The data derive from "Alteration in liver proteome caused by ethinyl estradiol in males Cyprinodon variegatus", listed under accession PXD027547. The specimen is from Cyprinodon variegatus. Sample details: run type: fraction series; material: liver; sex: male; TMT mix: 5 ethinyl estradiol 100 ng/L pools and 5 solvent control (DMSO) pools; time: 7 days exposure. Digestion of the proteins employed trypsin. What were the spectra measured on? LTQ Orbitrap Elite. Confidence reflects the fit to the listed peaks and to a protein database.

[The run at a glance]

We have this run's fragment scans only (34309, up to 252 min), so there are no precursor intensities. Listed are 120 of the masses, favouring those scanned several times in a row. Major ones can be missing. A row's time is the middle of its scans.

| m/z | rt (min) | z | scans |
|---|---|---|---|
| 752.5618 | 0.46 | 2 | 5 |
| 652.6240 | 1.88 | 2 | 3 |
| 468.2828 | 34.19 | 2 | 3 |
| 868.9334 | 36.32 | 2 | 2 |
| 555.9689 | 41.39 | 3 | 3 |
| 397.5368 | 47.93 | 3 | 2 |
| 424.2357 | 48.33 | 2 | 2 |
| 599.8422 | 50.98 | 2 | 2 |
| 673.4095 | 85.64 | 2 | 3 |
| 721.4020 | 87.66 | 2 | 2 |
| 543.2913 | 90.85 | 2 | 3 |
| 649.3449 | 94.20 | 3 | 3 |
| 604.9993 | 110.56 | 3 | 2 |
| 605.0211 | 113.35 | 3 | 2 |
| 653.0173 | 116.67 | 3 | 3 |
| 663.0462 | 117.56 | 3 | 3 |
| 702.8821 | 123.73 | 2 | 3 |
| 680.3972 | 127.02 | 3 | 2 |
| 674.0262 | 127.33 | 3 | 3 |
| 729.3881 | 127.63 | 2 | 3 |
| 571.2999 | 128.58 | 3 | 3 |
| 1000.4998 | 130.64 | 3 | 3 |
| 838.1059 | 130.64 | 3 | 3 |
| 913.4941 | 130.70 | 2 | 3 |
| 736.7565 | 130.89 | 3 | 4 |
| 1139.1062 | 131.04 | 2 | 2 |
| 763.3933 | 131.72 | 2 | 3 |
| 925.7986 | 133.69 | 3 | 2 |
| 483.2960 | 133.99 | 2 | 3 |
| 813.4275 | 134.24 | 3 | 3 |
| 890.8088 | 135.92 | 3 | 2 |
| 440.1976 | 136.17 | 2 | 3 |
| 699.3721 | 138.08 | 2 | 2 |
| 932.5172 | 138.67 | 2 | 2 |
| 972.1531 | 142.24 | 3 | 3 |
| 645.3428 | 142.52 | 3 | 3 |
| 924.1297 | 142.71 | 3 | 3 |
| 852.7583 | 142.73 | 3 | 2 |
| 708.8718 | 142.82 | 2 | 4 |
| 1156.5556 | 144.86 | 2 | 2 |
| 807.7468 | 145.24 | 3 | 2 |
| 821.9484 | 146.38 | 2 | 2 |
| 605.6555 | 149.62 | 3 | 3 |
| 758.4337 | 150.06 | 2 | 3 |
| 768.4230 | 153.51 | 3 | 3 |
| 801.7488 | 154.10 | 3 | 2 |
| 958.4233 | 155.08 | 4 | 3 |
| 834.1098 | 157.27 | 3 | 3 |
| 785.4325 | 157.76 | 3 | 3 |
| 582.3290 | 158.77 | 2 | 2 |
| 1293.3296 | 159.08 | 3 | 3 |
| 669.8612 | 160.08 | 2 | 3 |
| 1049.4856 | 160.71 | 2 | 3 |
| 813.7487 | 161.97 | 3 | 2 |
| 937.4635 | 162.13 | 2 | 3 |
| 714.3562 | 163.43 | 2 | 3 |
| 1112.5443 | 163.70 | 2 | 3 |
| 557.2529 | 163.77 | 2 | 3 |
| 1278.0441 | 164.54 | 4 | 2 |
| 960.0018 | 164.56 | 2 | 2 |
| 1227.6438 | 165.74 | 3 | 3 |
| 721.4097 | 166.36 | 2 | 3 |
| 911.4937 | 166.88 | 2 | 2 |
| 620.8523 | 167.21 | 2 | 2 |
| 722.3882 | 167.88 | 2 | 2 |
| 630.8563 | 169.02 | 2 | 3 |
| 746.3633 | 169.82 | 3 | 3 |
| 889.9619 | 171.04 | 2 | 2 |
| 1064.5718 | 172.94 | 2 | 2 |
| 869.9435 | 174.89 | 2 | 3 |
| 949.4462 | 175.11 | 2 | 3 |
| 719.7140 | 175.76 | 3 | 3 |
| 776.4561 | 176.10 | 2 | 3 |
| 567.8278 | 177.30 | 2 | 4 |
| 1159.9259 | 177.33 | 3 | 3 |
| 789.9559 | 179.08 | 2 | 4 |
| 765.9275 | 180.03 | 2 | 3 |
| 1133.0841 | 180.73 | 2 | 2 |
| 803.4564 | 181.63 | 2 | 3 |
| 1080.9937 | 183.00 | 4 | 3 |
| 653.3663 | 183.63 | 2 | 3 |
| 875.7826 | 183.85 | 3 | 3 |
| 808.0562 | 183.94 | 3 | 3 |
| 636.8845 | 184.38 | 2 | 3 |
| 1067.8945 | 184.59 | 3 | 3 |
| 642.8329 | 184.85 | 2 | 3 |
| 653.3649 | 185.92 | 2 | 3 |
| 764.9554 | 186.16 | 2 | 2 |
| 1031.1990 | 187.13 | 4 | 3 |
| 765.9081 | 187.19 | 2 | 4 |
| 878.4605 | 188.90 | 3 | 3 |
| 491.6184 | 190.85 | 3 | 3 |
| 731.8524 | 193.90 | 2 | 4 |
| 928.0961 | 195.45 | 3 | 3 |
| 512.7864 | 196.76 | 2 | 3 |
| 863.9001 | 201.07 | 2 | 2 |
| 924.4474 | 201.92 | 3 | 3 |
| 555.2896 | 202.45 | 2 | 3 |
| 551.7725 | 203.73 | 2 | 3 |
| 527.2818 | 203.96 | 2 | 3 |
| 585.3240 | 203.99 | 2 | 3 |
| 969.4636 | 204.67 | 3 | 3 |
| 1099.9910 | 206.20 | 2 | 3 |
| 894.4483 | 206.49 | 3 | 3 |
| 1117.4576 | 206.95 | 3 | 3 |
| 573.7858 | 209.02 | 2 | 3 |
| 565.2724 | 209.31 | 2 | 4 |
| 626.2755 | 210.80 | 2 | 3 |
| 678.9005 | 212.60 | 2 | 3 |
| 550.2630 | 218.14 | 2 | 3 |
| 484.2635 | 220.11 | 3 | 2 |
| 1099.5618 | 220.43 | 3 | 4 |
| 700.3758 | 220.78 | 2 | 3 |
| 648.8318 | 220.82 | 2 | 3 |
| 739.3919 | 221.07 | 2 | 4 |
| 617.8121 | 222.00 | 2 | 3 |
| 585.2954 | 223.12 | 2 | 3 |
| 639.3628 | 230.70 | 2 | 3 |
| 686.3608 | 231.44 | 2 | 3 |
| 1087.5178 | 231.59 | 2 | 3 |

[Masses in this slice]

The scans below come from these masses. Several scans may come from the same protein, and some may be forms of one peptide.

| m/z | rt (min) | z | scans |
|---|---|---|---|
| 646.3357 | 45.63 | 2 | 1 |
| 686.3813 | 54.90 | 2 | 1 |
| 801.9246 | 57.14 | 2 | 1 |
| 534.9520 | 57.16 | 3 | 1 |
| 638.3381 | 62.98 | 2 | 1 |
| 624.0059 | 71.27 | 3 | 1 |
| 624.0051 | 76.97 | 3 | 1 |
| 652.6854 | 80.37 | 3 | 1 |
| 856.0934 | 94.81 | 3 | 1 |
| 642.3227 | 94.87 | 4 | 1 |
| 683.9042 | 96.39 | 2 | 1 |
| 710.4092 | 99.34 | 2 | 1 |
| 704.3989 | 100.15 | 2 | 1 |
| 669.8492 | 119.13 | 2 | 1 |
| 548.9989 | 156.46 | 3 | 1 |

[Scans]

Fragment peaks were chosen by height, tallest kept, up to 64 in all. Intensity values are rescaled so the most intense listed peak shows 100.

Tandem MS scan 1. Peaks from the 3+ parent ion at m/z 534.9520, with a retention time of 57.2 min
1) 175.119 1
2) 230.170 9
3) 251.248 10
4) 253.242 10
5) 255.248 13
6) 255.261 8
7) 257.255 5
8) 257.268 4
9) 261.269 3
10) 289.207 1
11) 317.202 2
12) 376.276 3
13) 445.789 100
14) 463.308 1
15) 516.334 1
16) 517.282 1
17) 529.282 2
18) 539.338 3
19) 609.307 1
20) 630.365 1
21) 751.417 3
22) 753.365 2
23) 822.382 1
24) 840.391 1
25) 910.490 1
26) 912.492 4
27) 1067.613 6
Putative IDs:
  (+229.16)-YESSGSASAASK(+229.16), high
Interpreted peaks:
230.170: intact tag
376.276: y1
463.308: y2
516.334: y3-H2O
529.282: p-NH3+++
609.307: b3
753.365: b5
822.382: b6-H2O
840.391: b6

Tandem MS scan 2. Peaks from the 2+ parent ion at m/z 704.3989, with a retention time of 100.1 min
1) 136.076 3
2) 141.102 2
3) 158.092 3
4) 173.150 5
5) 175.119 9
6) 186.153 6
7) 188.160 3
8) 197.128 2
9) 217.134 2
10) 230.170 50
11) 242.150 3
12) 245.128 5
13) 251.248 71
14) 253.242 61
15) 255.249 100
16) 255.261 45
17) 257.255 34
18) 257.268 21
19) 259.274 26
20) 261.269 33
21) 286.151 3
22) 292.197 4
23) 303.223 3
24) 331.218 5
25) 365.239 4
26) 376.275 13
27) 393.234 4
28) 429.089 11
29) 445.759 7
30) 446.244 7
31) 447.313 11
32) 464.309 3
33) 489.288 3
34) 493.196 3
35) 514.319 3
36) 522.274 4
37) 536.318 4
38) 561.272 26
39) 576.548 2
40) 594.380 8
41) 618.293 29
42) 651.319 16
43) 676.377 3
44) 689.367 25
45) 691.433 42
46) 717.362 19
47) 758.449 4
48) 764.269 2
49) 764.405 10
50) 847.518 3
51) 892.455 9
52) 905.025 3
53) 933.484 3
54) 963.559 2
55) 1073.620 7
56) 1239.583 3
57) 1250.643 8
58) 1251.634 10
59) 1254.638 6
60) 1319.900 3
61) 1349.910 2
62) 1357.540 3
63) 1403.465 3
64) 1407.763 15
Putative IDs:
  (+229.16)-TDDGVPFAK(+229.16), very high
Interpreted peaks:
230.170: intact tag
303.223: a1
331.218: b1
376.275: y1
446.244: b2
447.313: y2
561.272: b3
594.380: y3
618.293: b4
689.367: a5
691.433: y4
717.362: b5
847.518: y6
Looks chimeric with: (+229.16)-YEELQITAGR (2+, m/z 704.89): y1 175.119, b2 522.274, b3 651.319, y7 758.449, b4 764.405, b5 892.455

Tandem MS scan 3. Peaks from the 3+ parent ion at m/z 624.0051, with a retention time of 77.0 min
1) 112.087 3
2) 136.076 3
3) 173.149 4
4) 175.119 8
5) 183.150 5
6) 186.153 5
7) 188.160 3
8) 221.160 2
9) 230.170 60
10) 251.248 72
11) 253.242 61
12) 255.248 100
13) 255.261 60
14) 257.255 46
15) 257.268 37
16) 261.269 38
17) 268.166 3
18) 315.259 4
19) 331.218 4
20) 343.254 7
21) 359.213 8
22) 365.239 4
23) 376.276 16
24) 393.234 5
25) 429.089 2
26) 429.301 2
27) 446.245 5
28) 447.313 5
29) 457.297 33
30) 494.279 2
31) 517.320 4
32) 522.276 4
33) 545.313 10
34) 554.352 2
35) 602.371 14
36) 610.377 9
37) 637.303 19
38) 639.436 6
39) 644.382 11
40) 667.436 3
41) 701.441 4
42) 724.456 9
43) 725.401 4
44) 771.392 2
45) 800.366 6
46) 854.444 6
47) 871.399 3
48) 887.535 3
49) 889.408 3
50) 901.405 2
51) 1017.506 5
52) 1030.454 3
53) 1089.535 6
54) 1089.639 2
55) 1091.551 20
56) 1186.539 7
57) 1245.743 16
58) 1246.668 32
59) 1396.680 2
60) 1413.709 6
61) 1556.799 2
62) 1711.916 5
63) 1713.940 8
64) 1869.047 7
Putative IDs:
  (+229.16)-LNPIGVENTEENRR, high
Interpreted peaks:
112.087: imm(R-NH3)
175.119: y1
230.170: intact tag
315.259: a1
331.218: y2
343.254: b1
429.301: a2
457.297: b2
554.352: b3
639.436: a4
667.436: b4
724.456: b5
901.405: y7-NH3
1030.454: y8-NH3
1186.539: y10-NH3
1396.680: y12-NH3
1413.709: y12

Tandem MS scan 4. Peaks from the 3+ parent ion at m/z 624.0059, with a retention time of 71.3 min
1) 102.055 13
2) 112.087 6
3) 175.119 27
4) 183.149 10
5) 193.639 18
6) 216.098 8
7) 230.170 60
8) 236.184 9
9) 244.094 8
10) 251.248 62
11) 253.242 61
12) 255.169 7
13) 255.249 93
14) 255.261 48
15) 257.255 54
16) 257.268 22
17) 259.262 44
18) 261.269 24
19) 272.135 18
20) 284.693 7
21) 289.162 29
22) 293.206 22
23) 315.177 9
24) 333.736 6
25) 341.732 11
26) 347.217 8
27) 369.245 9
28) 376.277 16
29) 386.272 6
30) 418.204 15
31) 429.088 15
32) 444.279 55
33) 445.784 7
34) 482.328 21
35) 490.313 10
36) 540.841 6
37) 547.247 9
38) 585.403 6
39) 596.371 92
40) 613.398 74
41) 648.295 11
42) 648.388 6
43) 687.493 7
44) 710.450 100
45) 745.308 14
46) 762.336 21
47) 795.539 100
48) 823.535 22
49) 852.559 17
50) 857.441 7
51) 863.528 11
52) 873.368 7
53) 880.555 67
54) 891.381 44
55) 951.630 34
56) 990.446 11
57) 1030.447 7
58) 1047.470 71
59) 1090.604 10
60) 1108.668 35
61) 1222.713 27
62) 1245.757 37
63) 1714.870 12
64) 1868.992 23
Putative IDs:
  (+229.16)-RLNPIGVENTEENR, very high
Interpreted peaks:
102.055: imm(E)
112.087: imm(R-NH3)
175.119: y1
193.639: b1++
216.098: int(NT)
230.170: intact tag
244.094: int(EN)
272.135: y2-NH3
289.162: y2
347.217: b4-NH3++
386.272: b1
418.204: y3
482.328: b2-NH3
490.313: b7++
547.247: y4
585.403: a3
596.371: b3-NH3
613.398: b3
648.295: y5
710.450: b4
745.308: y6-NH3
762.336: y6
795.539: a5
823.535: b5
852.559: a6
863.528: b6-NH3
873.368: y7-H2O
880.555: b6
891.381: y7
990.446: y8
1030.447: y9-NH3
1047.470: y9
1108.668: b8
1222.713: b9

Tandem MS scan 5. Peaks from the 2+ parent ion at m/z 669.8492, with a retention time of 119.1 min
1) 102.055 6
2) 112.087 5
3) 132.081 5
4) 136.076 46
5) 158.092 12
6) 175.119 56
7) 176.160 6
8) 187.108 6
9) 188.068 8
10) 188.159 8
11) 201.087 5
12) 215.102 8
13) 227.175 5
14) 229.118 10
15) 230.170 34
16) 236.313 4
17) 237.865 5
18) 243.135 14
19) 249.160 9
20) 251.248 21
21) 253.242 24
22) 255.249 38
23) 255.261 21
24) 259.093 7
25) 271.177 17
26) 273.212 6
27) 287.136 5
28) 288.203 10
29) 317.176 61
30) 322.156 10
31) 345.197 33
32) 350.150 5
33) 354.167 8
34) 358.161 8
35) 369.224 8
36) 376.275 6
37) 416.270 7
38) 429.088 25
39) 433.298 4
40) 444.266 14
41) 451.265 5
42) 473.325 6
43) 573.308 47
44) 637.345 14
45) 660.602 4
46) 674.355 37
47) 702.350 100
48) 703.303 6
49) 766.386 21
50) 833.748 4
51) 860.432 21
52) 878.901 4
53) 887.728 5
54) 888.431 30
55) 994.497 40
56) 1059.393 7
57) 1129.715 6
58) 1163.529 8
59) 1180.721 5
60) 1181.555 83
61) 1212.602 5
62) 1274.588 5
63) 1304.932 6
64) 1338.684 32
Putative IDs:
  (+229.16)-DVEEWYIR, very high
Interpreted peaks:
102.055: imm(E)
112.087: imm(R-NH3)
136.076: imm(Y)
158.092: y1-NH3
175.119: y1
229.118: int(VE)
230.170: intact tag
259.093: int(EE)
271.177: y2-NH3
288.203: y2
322.156: int(WY-CO)
345.197: b1
350.150: int(WY)
358.161: int(VEE)
416.270: a2
444.266: b2
451.265: y3
573.308: b3
637.345: y4
674.355: a4
702.350: b4
766.386: y5
860.432: a5
888.431: b5
994.497: y7
1338.684: p

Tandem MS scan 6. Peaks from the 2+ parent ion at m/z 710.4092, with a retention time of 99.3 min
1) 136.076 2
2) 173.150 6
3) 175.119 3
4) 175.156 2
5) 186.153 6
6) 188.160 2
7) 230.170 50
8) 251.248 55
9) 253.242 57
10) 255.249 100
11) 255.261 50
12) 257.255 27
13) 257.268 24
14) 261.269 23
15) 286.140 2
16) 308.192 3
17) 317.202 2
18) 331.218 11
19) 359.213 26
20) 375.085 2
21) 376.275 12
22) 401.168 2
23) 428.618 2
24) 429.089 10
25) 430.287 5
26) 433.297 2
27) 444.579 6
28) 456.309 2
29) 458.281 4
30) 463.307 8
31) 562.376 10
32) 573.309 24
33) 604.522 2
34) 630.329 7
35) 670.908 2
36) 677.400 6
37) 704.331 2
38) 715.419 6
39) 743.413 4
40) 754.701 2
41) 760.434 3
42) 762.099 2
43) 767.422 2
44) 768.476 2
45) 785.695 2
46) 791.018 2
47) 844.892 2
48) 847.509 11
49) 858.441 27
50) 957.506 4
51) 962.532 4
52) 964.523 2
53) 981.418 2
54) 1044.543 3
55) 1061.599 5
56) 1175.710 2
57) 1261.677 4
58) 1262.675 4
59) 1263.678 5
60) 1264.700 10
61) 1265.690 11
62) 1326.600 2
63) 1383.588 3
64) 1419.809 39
Putative IDs:
  (+229.16)-EVDGLDVSK(+229.16), very high
Interpreted peaks:
230.170: intact tag
286.140: int(DGL)
331.218: a1
359.213: b1
376.275: y1
401.168: int(DGLD)
430.287: a2
458.281: b2
463.307: y2
562.376: y3
573.309: b3
630.329: b4
677.400: y4
715.419: a5
743.413: b5
847.509: y6
858.441: b6
957.506: b7
962.532: y7
1044.543: b8
1061.599: y8
1419.809: p

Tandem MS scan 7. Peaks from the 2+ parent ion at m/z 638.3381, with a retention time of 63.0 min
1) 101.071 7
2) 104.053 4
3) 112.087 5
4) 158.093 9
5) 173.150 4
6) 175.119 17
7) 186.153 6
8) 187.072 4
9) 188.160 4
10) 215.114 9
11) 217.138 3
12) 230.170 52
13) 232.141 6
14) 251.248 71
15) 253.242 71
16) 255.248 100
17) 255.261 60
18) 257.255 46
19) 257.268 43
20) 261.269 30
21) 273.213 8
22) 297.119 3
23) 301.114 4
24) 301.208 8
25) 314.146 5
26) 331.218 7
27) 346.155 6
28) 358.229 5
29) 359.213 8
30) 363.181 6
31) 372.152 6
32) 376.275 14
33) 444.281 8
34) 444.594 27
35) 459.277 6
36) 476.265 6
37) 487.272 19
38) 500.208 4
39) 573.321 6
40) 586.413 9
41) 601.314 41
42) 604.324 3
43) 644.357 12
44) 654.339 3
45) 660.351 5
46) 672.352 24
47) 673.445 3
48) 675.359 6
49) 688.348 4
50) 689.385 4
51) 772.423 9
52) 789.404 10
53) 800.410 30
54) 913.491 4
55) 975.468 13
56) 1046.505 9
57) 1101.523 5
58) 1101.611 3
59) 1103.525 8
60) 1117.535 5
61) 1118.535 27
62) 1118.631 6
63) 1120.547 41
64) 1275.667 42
Putative IDs:
  (+229.16)-AGENAQLMGR, very high
Interpreted peaks:
101.071: imm(Q)
104.053: imm(M)
112.087: imm(R-NH3)
158.093: y1-NH3
175.119: y1
215.114: y2-NH3
230.170: intact tag
232.141: y2
273.213: a1
301.114: int(GEN)
301.208: b1
314.146: int(NAQ)
346.155: y3-NH3
358.229: b2
363.181: y3
372.152: int(GENA)
459.277: a3
476.265: y4
487.272: b3
573.321: a4
601.314: b4
604.324: y5
644.357: a5
654.339: b5-H2O
672.352: b5
675.359: y6
789.404: y7
800.410: b6
913.491: b7
975.468: y9
1275.667: p

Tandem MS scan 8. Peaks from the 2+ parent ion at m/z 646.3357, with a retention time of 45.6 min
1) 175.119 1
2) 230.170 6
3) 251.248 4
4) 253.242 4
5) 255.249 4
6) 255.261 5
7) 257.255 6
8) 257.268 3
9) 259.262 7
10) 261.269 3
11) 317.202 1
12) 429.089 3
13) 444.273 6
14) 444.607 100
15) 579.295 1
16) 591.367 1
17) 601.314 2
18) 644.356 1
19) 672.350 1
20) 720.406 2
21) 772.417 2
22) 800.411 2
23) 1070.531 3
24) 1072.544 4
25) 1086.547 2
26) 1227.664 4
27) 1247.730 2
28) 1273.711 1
Relative to scan 7, the neutral mass is about 16.00 Da heavier. Shared peaks include scan 7's b4, b5, b6 and y1.
Putative IDs:
  (+229.16)-AGENAQLM(+15.99)GR, high
Interpreted peaks:
175.119: y1
230.170: intact tag
601.314: b4
644.356: a5
672.350: b5
772.417: a6
800.411: b6

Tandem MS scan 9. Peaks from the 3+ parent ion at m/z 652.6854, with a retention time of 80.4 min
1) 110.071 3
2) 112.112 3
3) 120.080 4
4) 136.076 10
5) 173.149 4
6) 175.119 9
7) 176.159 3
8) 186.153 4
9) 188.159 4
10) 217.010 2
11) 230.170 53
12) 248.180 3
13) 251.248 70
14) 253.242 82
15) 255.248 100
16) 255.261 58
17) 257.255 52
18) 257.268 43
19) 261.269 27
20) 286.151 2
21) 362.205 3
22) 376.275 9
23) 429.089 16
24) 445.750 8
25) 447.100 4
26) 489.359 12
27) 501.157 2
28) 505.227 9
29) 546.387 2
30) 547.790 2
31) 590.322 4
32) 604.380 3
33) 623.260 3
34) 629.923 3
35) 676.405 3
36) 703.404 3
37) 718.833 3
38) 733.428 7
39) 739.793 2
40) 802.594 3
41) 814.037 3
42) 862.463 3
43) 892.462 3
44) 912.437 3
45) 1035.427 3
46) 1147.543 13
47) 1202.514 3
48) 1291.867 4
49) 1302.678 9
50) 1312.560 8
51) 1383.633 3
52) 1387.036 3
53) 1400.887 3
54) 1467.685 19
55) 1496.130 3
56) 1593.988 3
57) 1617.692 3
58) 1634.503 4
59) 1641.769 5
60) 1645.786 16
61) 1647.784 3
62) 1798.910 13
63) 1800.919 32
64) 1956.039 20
Putative IDs:
  (+229.16)-C(+57.02)DMTK(+229.16)EEDIK(+229.16), high
Interpreted peaks:
230.170: intact tag
362.205: a1
376.275: y1
489.359: y2
505.227: b2
547.790: b5++
604.380: y3
733.428: y4
862.463: y5
1467.685: b8
1956.039: p

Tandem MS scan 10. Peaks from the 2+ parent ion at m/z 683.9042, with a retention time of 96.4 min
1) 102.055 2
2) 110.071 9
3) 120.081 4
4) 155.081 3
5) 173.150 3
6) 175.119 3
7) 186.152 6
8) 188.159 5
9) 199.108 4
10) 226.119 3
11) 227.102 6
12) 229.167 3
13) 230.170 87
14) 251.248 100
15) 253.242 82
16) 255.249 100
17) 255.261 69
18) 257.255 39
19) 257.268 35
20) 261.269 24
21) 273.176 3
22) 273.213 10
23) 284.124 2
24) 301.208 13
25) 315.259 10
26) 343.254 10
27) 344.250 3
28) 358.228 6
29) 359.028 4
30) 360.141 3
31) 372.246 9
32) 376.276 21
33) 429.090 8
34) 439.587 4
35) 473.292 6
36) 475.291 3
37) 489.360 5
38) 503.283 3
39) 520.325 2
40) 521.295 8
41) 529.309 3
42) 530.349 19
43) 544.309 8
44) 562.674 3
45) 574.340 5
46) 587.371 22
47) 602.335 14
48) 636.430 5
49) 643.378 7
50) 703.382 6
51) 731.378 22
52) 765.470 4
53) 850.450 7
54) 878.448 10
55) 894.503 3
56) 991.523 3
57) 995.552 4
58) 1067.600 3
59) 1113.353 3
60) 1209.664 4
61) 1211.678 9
Putative IDs:
  (+229.16)-AATEEFIK(+229.16), very high
Interpreted peaks:
102.055: imm(E)
120.081: imm(F)
230.170: intact tag
273.213: a1
301.208: b1
344.250: a2
372.246: b2
376.276: y1
473.292: b3
489.360: y2
574.340: a4
602.335: b4
636.430: y3
703.382: a5
731.378: b5
765.470: y4
850.450: a6
878.448: b6
991.523: b7
995.552: y6

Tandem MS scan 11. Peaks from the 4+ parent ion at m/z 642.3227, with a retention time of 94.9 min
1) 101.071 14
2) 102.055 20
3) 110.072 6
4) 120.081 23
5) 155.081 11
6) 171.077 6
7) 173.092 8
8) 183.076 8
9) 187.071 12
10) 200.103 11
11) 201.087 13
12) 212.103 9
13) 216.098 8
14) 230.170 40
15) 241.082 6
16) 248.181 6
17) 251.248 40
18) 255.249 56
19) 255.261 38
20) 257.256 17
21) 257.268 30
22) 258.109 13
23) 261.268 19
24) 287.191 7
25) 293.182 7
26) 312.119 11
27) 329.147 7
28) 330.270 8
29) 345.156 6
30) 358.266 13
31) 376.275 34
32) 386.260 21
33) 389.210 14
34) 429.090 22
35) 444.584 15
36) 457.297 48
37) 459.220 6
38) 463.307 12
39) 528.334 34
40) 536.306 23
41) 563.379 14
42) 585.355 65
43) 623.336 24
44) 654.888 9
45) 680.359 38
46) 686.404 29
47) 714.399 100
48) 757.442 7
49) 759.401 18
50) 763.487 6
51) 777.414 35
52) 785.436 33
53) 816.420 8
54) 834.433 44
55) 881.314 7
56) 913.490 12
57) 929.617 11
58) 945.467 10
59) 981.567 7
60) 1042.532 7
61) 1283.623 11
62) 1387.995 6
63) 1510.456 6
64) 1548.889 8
Putative IDs:
  (+229.16)-GVAAGEAQEAEFNTQGPGSC(+57.02)K(+229.16), very high
Interpreted peaks:
101.071: imm(Q)
102.055: imm(E)
120.081: imm(F)
155.081: int(GP)
173.092: int(EA-CO)
183.076: int(EA-H2O)
187.071: int(GE)
200.103: int(AQ)
201.087: int(EA)
212.103: int(GPG)
216.098: int(NT)
230.170: intact tag
258.109: int(QE)
287.191: b1
329.147: int(EAQ)
358.266: a2
376.275: y1
386.260: b2
389.210: y5++
457.297: b3
528.334: b4
536.306: y2
585.355: b5
623.336: y3
680.359: y4
686.404: a6
714.399: b6
757.442: a7
759.401: y5-H2O
777.414: y5
785.436: b7
816.420: y6-H2O
834.433: y6
913.490: b8
945.467: y7-NH3
1042.532: b9

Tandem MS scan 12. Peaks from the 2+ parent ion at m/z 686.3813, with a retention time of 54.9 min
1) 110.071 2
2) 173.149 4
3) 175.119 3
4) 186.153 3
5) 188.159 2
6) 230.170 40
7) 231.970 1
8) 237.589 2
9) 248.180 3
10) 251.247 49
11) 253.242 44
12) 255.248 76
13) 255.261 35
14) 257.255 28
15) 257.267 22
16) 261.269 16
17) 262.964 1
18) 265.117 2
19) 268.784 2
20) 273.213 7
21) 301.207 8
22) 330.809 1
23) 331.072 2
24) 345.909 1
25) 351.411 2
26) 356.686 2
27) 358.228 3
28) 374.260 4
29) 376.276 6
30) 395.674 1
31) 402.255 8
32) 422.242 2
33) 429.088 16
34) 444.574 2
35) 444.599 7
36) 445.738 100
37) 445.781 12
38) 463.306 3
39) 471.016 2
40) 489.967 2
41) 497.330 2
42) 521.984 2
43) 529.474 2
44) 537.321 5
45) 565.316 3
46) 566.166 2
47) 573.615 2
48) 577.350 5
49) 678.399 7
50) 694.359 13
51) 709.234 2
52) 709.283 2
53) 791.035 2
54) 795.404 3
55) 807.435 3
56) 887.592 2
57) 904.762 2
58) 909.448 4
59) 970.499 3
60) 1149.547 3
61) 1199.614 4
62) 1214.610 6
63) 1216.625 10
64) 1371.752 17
Putative IDs:
  (+229.16)-ATYETNSK(+229.16), high
Interpreted peaks:
230.170: intact tag
273.213: a1
301.207: b1
374.260: a2
376.276: y1
402.255: b2
463.306: y2
537.321: a3
565.316: b3
577.350: y3
678.399: y4
694.359: b4
795.404: b5
807.435: y5
909.448: b6
970.499: y6
1371.752: p

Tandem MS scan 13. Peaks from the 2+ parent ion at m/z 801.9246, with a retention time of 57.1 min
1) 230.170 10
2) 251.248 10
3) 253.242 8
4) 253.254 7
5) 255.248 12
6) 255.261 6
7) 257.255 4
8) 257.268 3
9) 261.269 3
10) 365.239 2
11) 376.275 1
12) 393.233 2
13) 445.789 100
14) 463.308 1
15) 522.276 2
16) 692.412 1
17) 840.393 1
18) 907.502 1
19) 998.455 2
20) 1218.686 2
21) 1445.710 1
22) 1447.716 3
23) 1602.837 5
The same neutral mass as scan 1, at another charge and at about the same time. Recurring here: that scan's b6, y1 and y2.
Putative IDs:
  (+229.16)-YESSGSASAASK(+229.16), high
Interpreted peaks:
230.170: intact tag
365.239: a1
376.275: y1
393.233: b1
463.308: y2
522.276: b2
692.412: y5
840.393: b6
907.502: y8
998.455: b8
1602.837: p

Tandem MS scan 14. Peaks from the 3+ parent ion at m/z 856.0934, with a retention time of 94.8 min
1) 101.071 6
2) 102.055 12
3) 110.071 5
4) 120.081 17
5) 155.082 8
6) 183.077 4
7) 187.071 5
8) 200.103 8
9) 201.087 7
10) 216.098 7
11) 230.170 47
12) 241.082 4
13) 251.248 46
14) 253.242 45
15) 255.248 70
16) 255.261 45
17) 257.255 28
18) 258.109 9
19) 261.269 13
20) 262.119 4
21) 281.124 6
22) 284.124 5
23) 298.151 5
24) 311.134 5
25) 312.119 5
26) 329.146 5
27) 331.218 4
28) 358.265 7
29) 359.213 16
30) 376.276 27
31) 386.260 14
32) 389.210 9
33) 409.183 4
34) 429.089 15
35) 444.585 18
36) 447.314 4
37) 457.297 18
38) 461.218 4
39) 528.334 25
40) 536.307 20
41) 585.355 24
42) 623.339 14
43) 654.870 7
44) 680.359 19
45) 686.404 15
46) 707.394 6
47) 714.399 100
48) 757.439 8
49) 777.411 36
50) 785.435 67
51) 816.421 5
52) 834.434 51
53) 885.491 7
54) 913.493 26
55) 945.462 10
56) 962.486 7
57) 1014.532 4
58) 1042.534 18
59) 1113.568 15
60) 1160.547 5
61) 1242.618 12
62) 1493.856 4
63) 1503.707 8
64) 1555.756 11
Same neutral mass as scan 11, at another charge and at about the same time. The peaks in common include scan 11's b9, y1, y2, y3, y4, y5, y5++ and y6.
Putative IDs:
  (+229.16)-GVAAGEAQEAEFNTQGPGSC(+57.02)K(+229.16), very high
Interpreted peaks:
101.071: imm(Q)
102.055: imm(E)
120.081: imm(F)
155.082: int(GP)
183.077: int(EA-H2O)
187.071: int(GE)
200.103: int(AQ)
201.087: int(EA)
216.098: int(NT)
230.170: intact tag
258.109: int(QE)
262.119: int(FN)
311.134: int(EAQ-H2O)
329.146: int(EAQ)
358.265: a2
376.276: y1
386.260: b2
389.210: y5++
457.297: b3
528.334: b4
536.307: y2
585.355: b5
623.339: y3
680.359: y4
686.404: a6
714.399: b6
757.439: a7
777.411: y5
785.435: b7
816.421: y6-H2O
834.434: y6
913.493: b8
945.462: y7-NH3
962.486: y7
1042.534: b9
1113.568: b10
1160.547: y9-NH3
1242.618: b11

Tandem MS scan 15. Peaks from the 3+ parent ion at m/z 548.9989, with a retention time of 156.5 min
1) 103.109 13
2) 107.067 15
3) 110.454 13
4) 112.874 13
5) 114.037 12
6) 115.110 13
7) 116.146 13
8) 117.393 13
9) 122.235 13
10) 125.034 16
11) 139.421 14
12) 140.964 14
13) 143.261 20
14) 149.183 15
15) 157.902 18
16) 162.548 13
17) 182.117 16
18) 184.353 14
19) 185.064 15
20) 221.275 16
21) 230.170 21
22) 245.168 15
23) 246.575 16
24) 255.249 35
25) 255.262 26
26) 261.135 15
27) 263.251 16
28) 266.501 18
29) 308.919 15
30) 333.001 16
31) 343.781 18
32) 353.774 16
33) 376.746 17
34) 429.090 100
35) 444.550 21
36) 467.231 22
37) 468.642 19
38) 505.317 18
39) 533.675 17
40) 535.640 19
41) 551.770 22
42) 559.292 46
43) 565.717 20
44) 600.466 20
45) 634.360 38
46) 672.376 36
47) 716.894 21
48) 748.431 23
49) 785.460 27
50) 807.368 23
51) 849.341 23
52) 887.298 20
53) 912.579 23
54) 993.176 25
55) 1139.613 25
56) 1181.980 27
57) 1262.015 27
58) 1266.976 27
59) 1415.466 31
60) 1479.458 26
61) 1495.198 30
Putative IDs:
  (+229.16)-VDDLLLIEEK(+229.16), high
Interpreted peaks:
230.170: intact tag
505.317: y2
559.292: b3
634.360: y3
672.376: b4
785.460: b5

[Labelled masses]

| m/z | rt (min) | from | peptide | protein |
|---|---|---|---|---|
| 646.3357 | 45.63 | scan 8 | (+229.16)-AGENAQLM(+15.99)GR | Hydroxysteroid (17-beta) dehydrogenase 14 (A0A3Q2D2X1) |
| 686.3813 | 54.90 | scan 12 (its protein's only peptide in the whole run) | (+229.16)-ATYETNSK(+229.16) | Cytotoxic granule associated RNA binding protein TIA1 (A0A3Q2GKV6) (rests on one peptide) |
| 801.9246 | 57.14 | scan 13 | (+229.16)-YESSGSASAASK(+229.16) | Fructose-bisphosphate aldolase (A0A3Q2CGC9) |
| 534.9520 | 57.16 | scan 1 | (+229.16)-YESSGSASAASK(+229.16) | Fructose-bisphosphate aldolase (A0A3Q2CGC9) |
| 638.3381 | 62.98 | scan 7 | (+229.16)-AGENAQLMGR | Hydroxysteroid (17-beta) dehydrogenase 14 (A0A3Q2D2X1) |
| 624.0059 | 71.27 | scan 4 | (+229.16)-RLNPIGVENTEENR | Fructose-bisphosphate aldolase (A0A3Q2CGC9) |
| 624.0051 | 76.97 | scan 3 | (+229.16)-LNPIGVENTEENRR | Fructose-bisphosphate aldolase (A0A3Q2CGC9) |
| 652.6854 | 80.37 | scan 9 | (+229.16)-C(+57.02)DMTK(+229.16)EEDIK(+229.16) | Hydroxysteroid (17-beta) dehydrogenase 14 (A0A3Q2D2X1) |
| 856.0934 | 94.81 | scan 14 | (+229.16)-GVAAGEAQEAEFNTQGPGSC(+57.02)K(+229.16) | Hydroxysteroid (17-beta) dehydrogenase 14 (A0A3Q2D2X1) |
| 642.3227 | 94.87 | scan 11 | (+229.16)-GVAAGEAQEAEFNTQGPGSC(+57.02)K(+229.16) | Hydroxysteroid (17-beta) dehydrogenase 14 (A0A3Q2D2X1) |
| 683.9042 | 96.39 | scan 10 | (+229.16)-AATEEFIK(+229.16) | Fructose-bisphosphate aldolase (A0A3Q2CGC9) |
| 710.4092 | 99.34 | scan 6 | (+229.16)-EVDGLDVSK(+229.16) | Dynein, cytoplasmic 1, heavy chain 1 (A0A3Q2D1J2) |
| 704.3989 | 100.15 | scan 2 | (+229.16)-TDDGVPFAK(+229.16) | Fructose-bisphosphate aldolase (A0A3Q2CGC9) |
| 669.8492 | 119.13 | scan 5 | (+229.16)-DVEEWYIR | - |
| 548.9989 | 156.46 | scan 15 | (+229.16)-VDDLLLIEEK(+229.16) | Dynein, cytoplasmic 1, heavy chain 1 (A0A3Q2D1J2) |

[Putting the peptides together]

- Scans 1, 2, 3, 4, 10 and 13: 5 peptides of Fructose-bisphosphate aldolase (A0A3Q2CGC9). These scans cover residues 43-57, 88-96, 323-330 and 343-354 of its 363 residues.
- Scans 6 and 15: 2 peptides of Dynein, cytoplasmic 1, heavy chain 1 (A0A3Q2D1J2). These scans cover residues 484-492 and 799-808 of its 1702 residues.
- Scans 7, 8, 9, 11 and 14: 3 peptides of Hydroxysteroid (17-beta) dehydrogenase 14 (A0A3Q2D2X1). These scans cover residues 40-60, 64-73 and 211-220 of its 264 residues.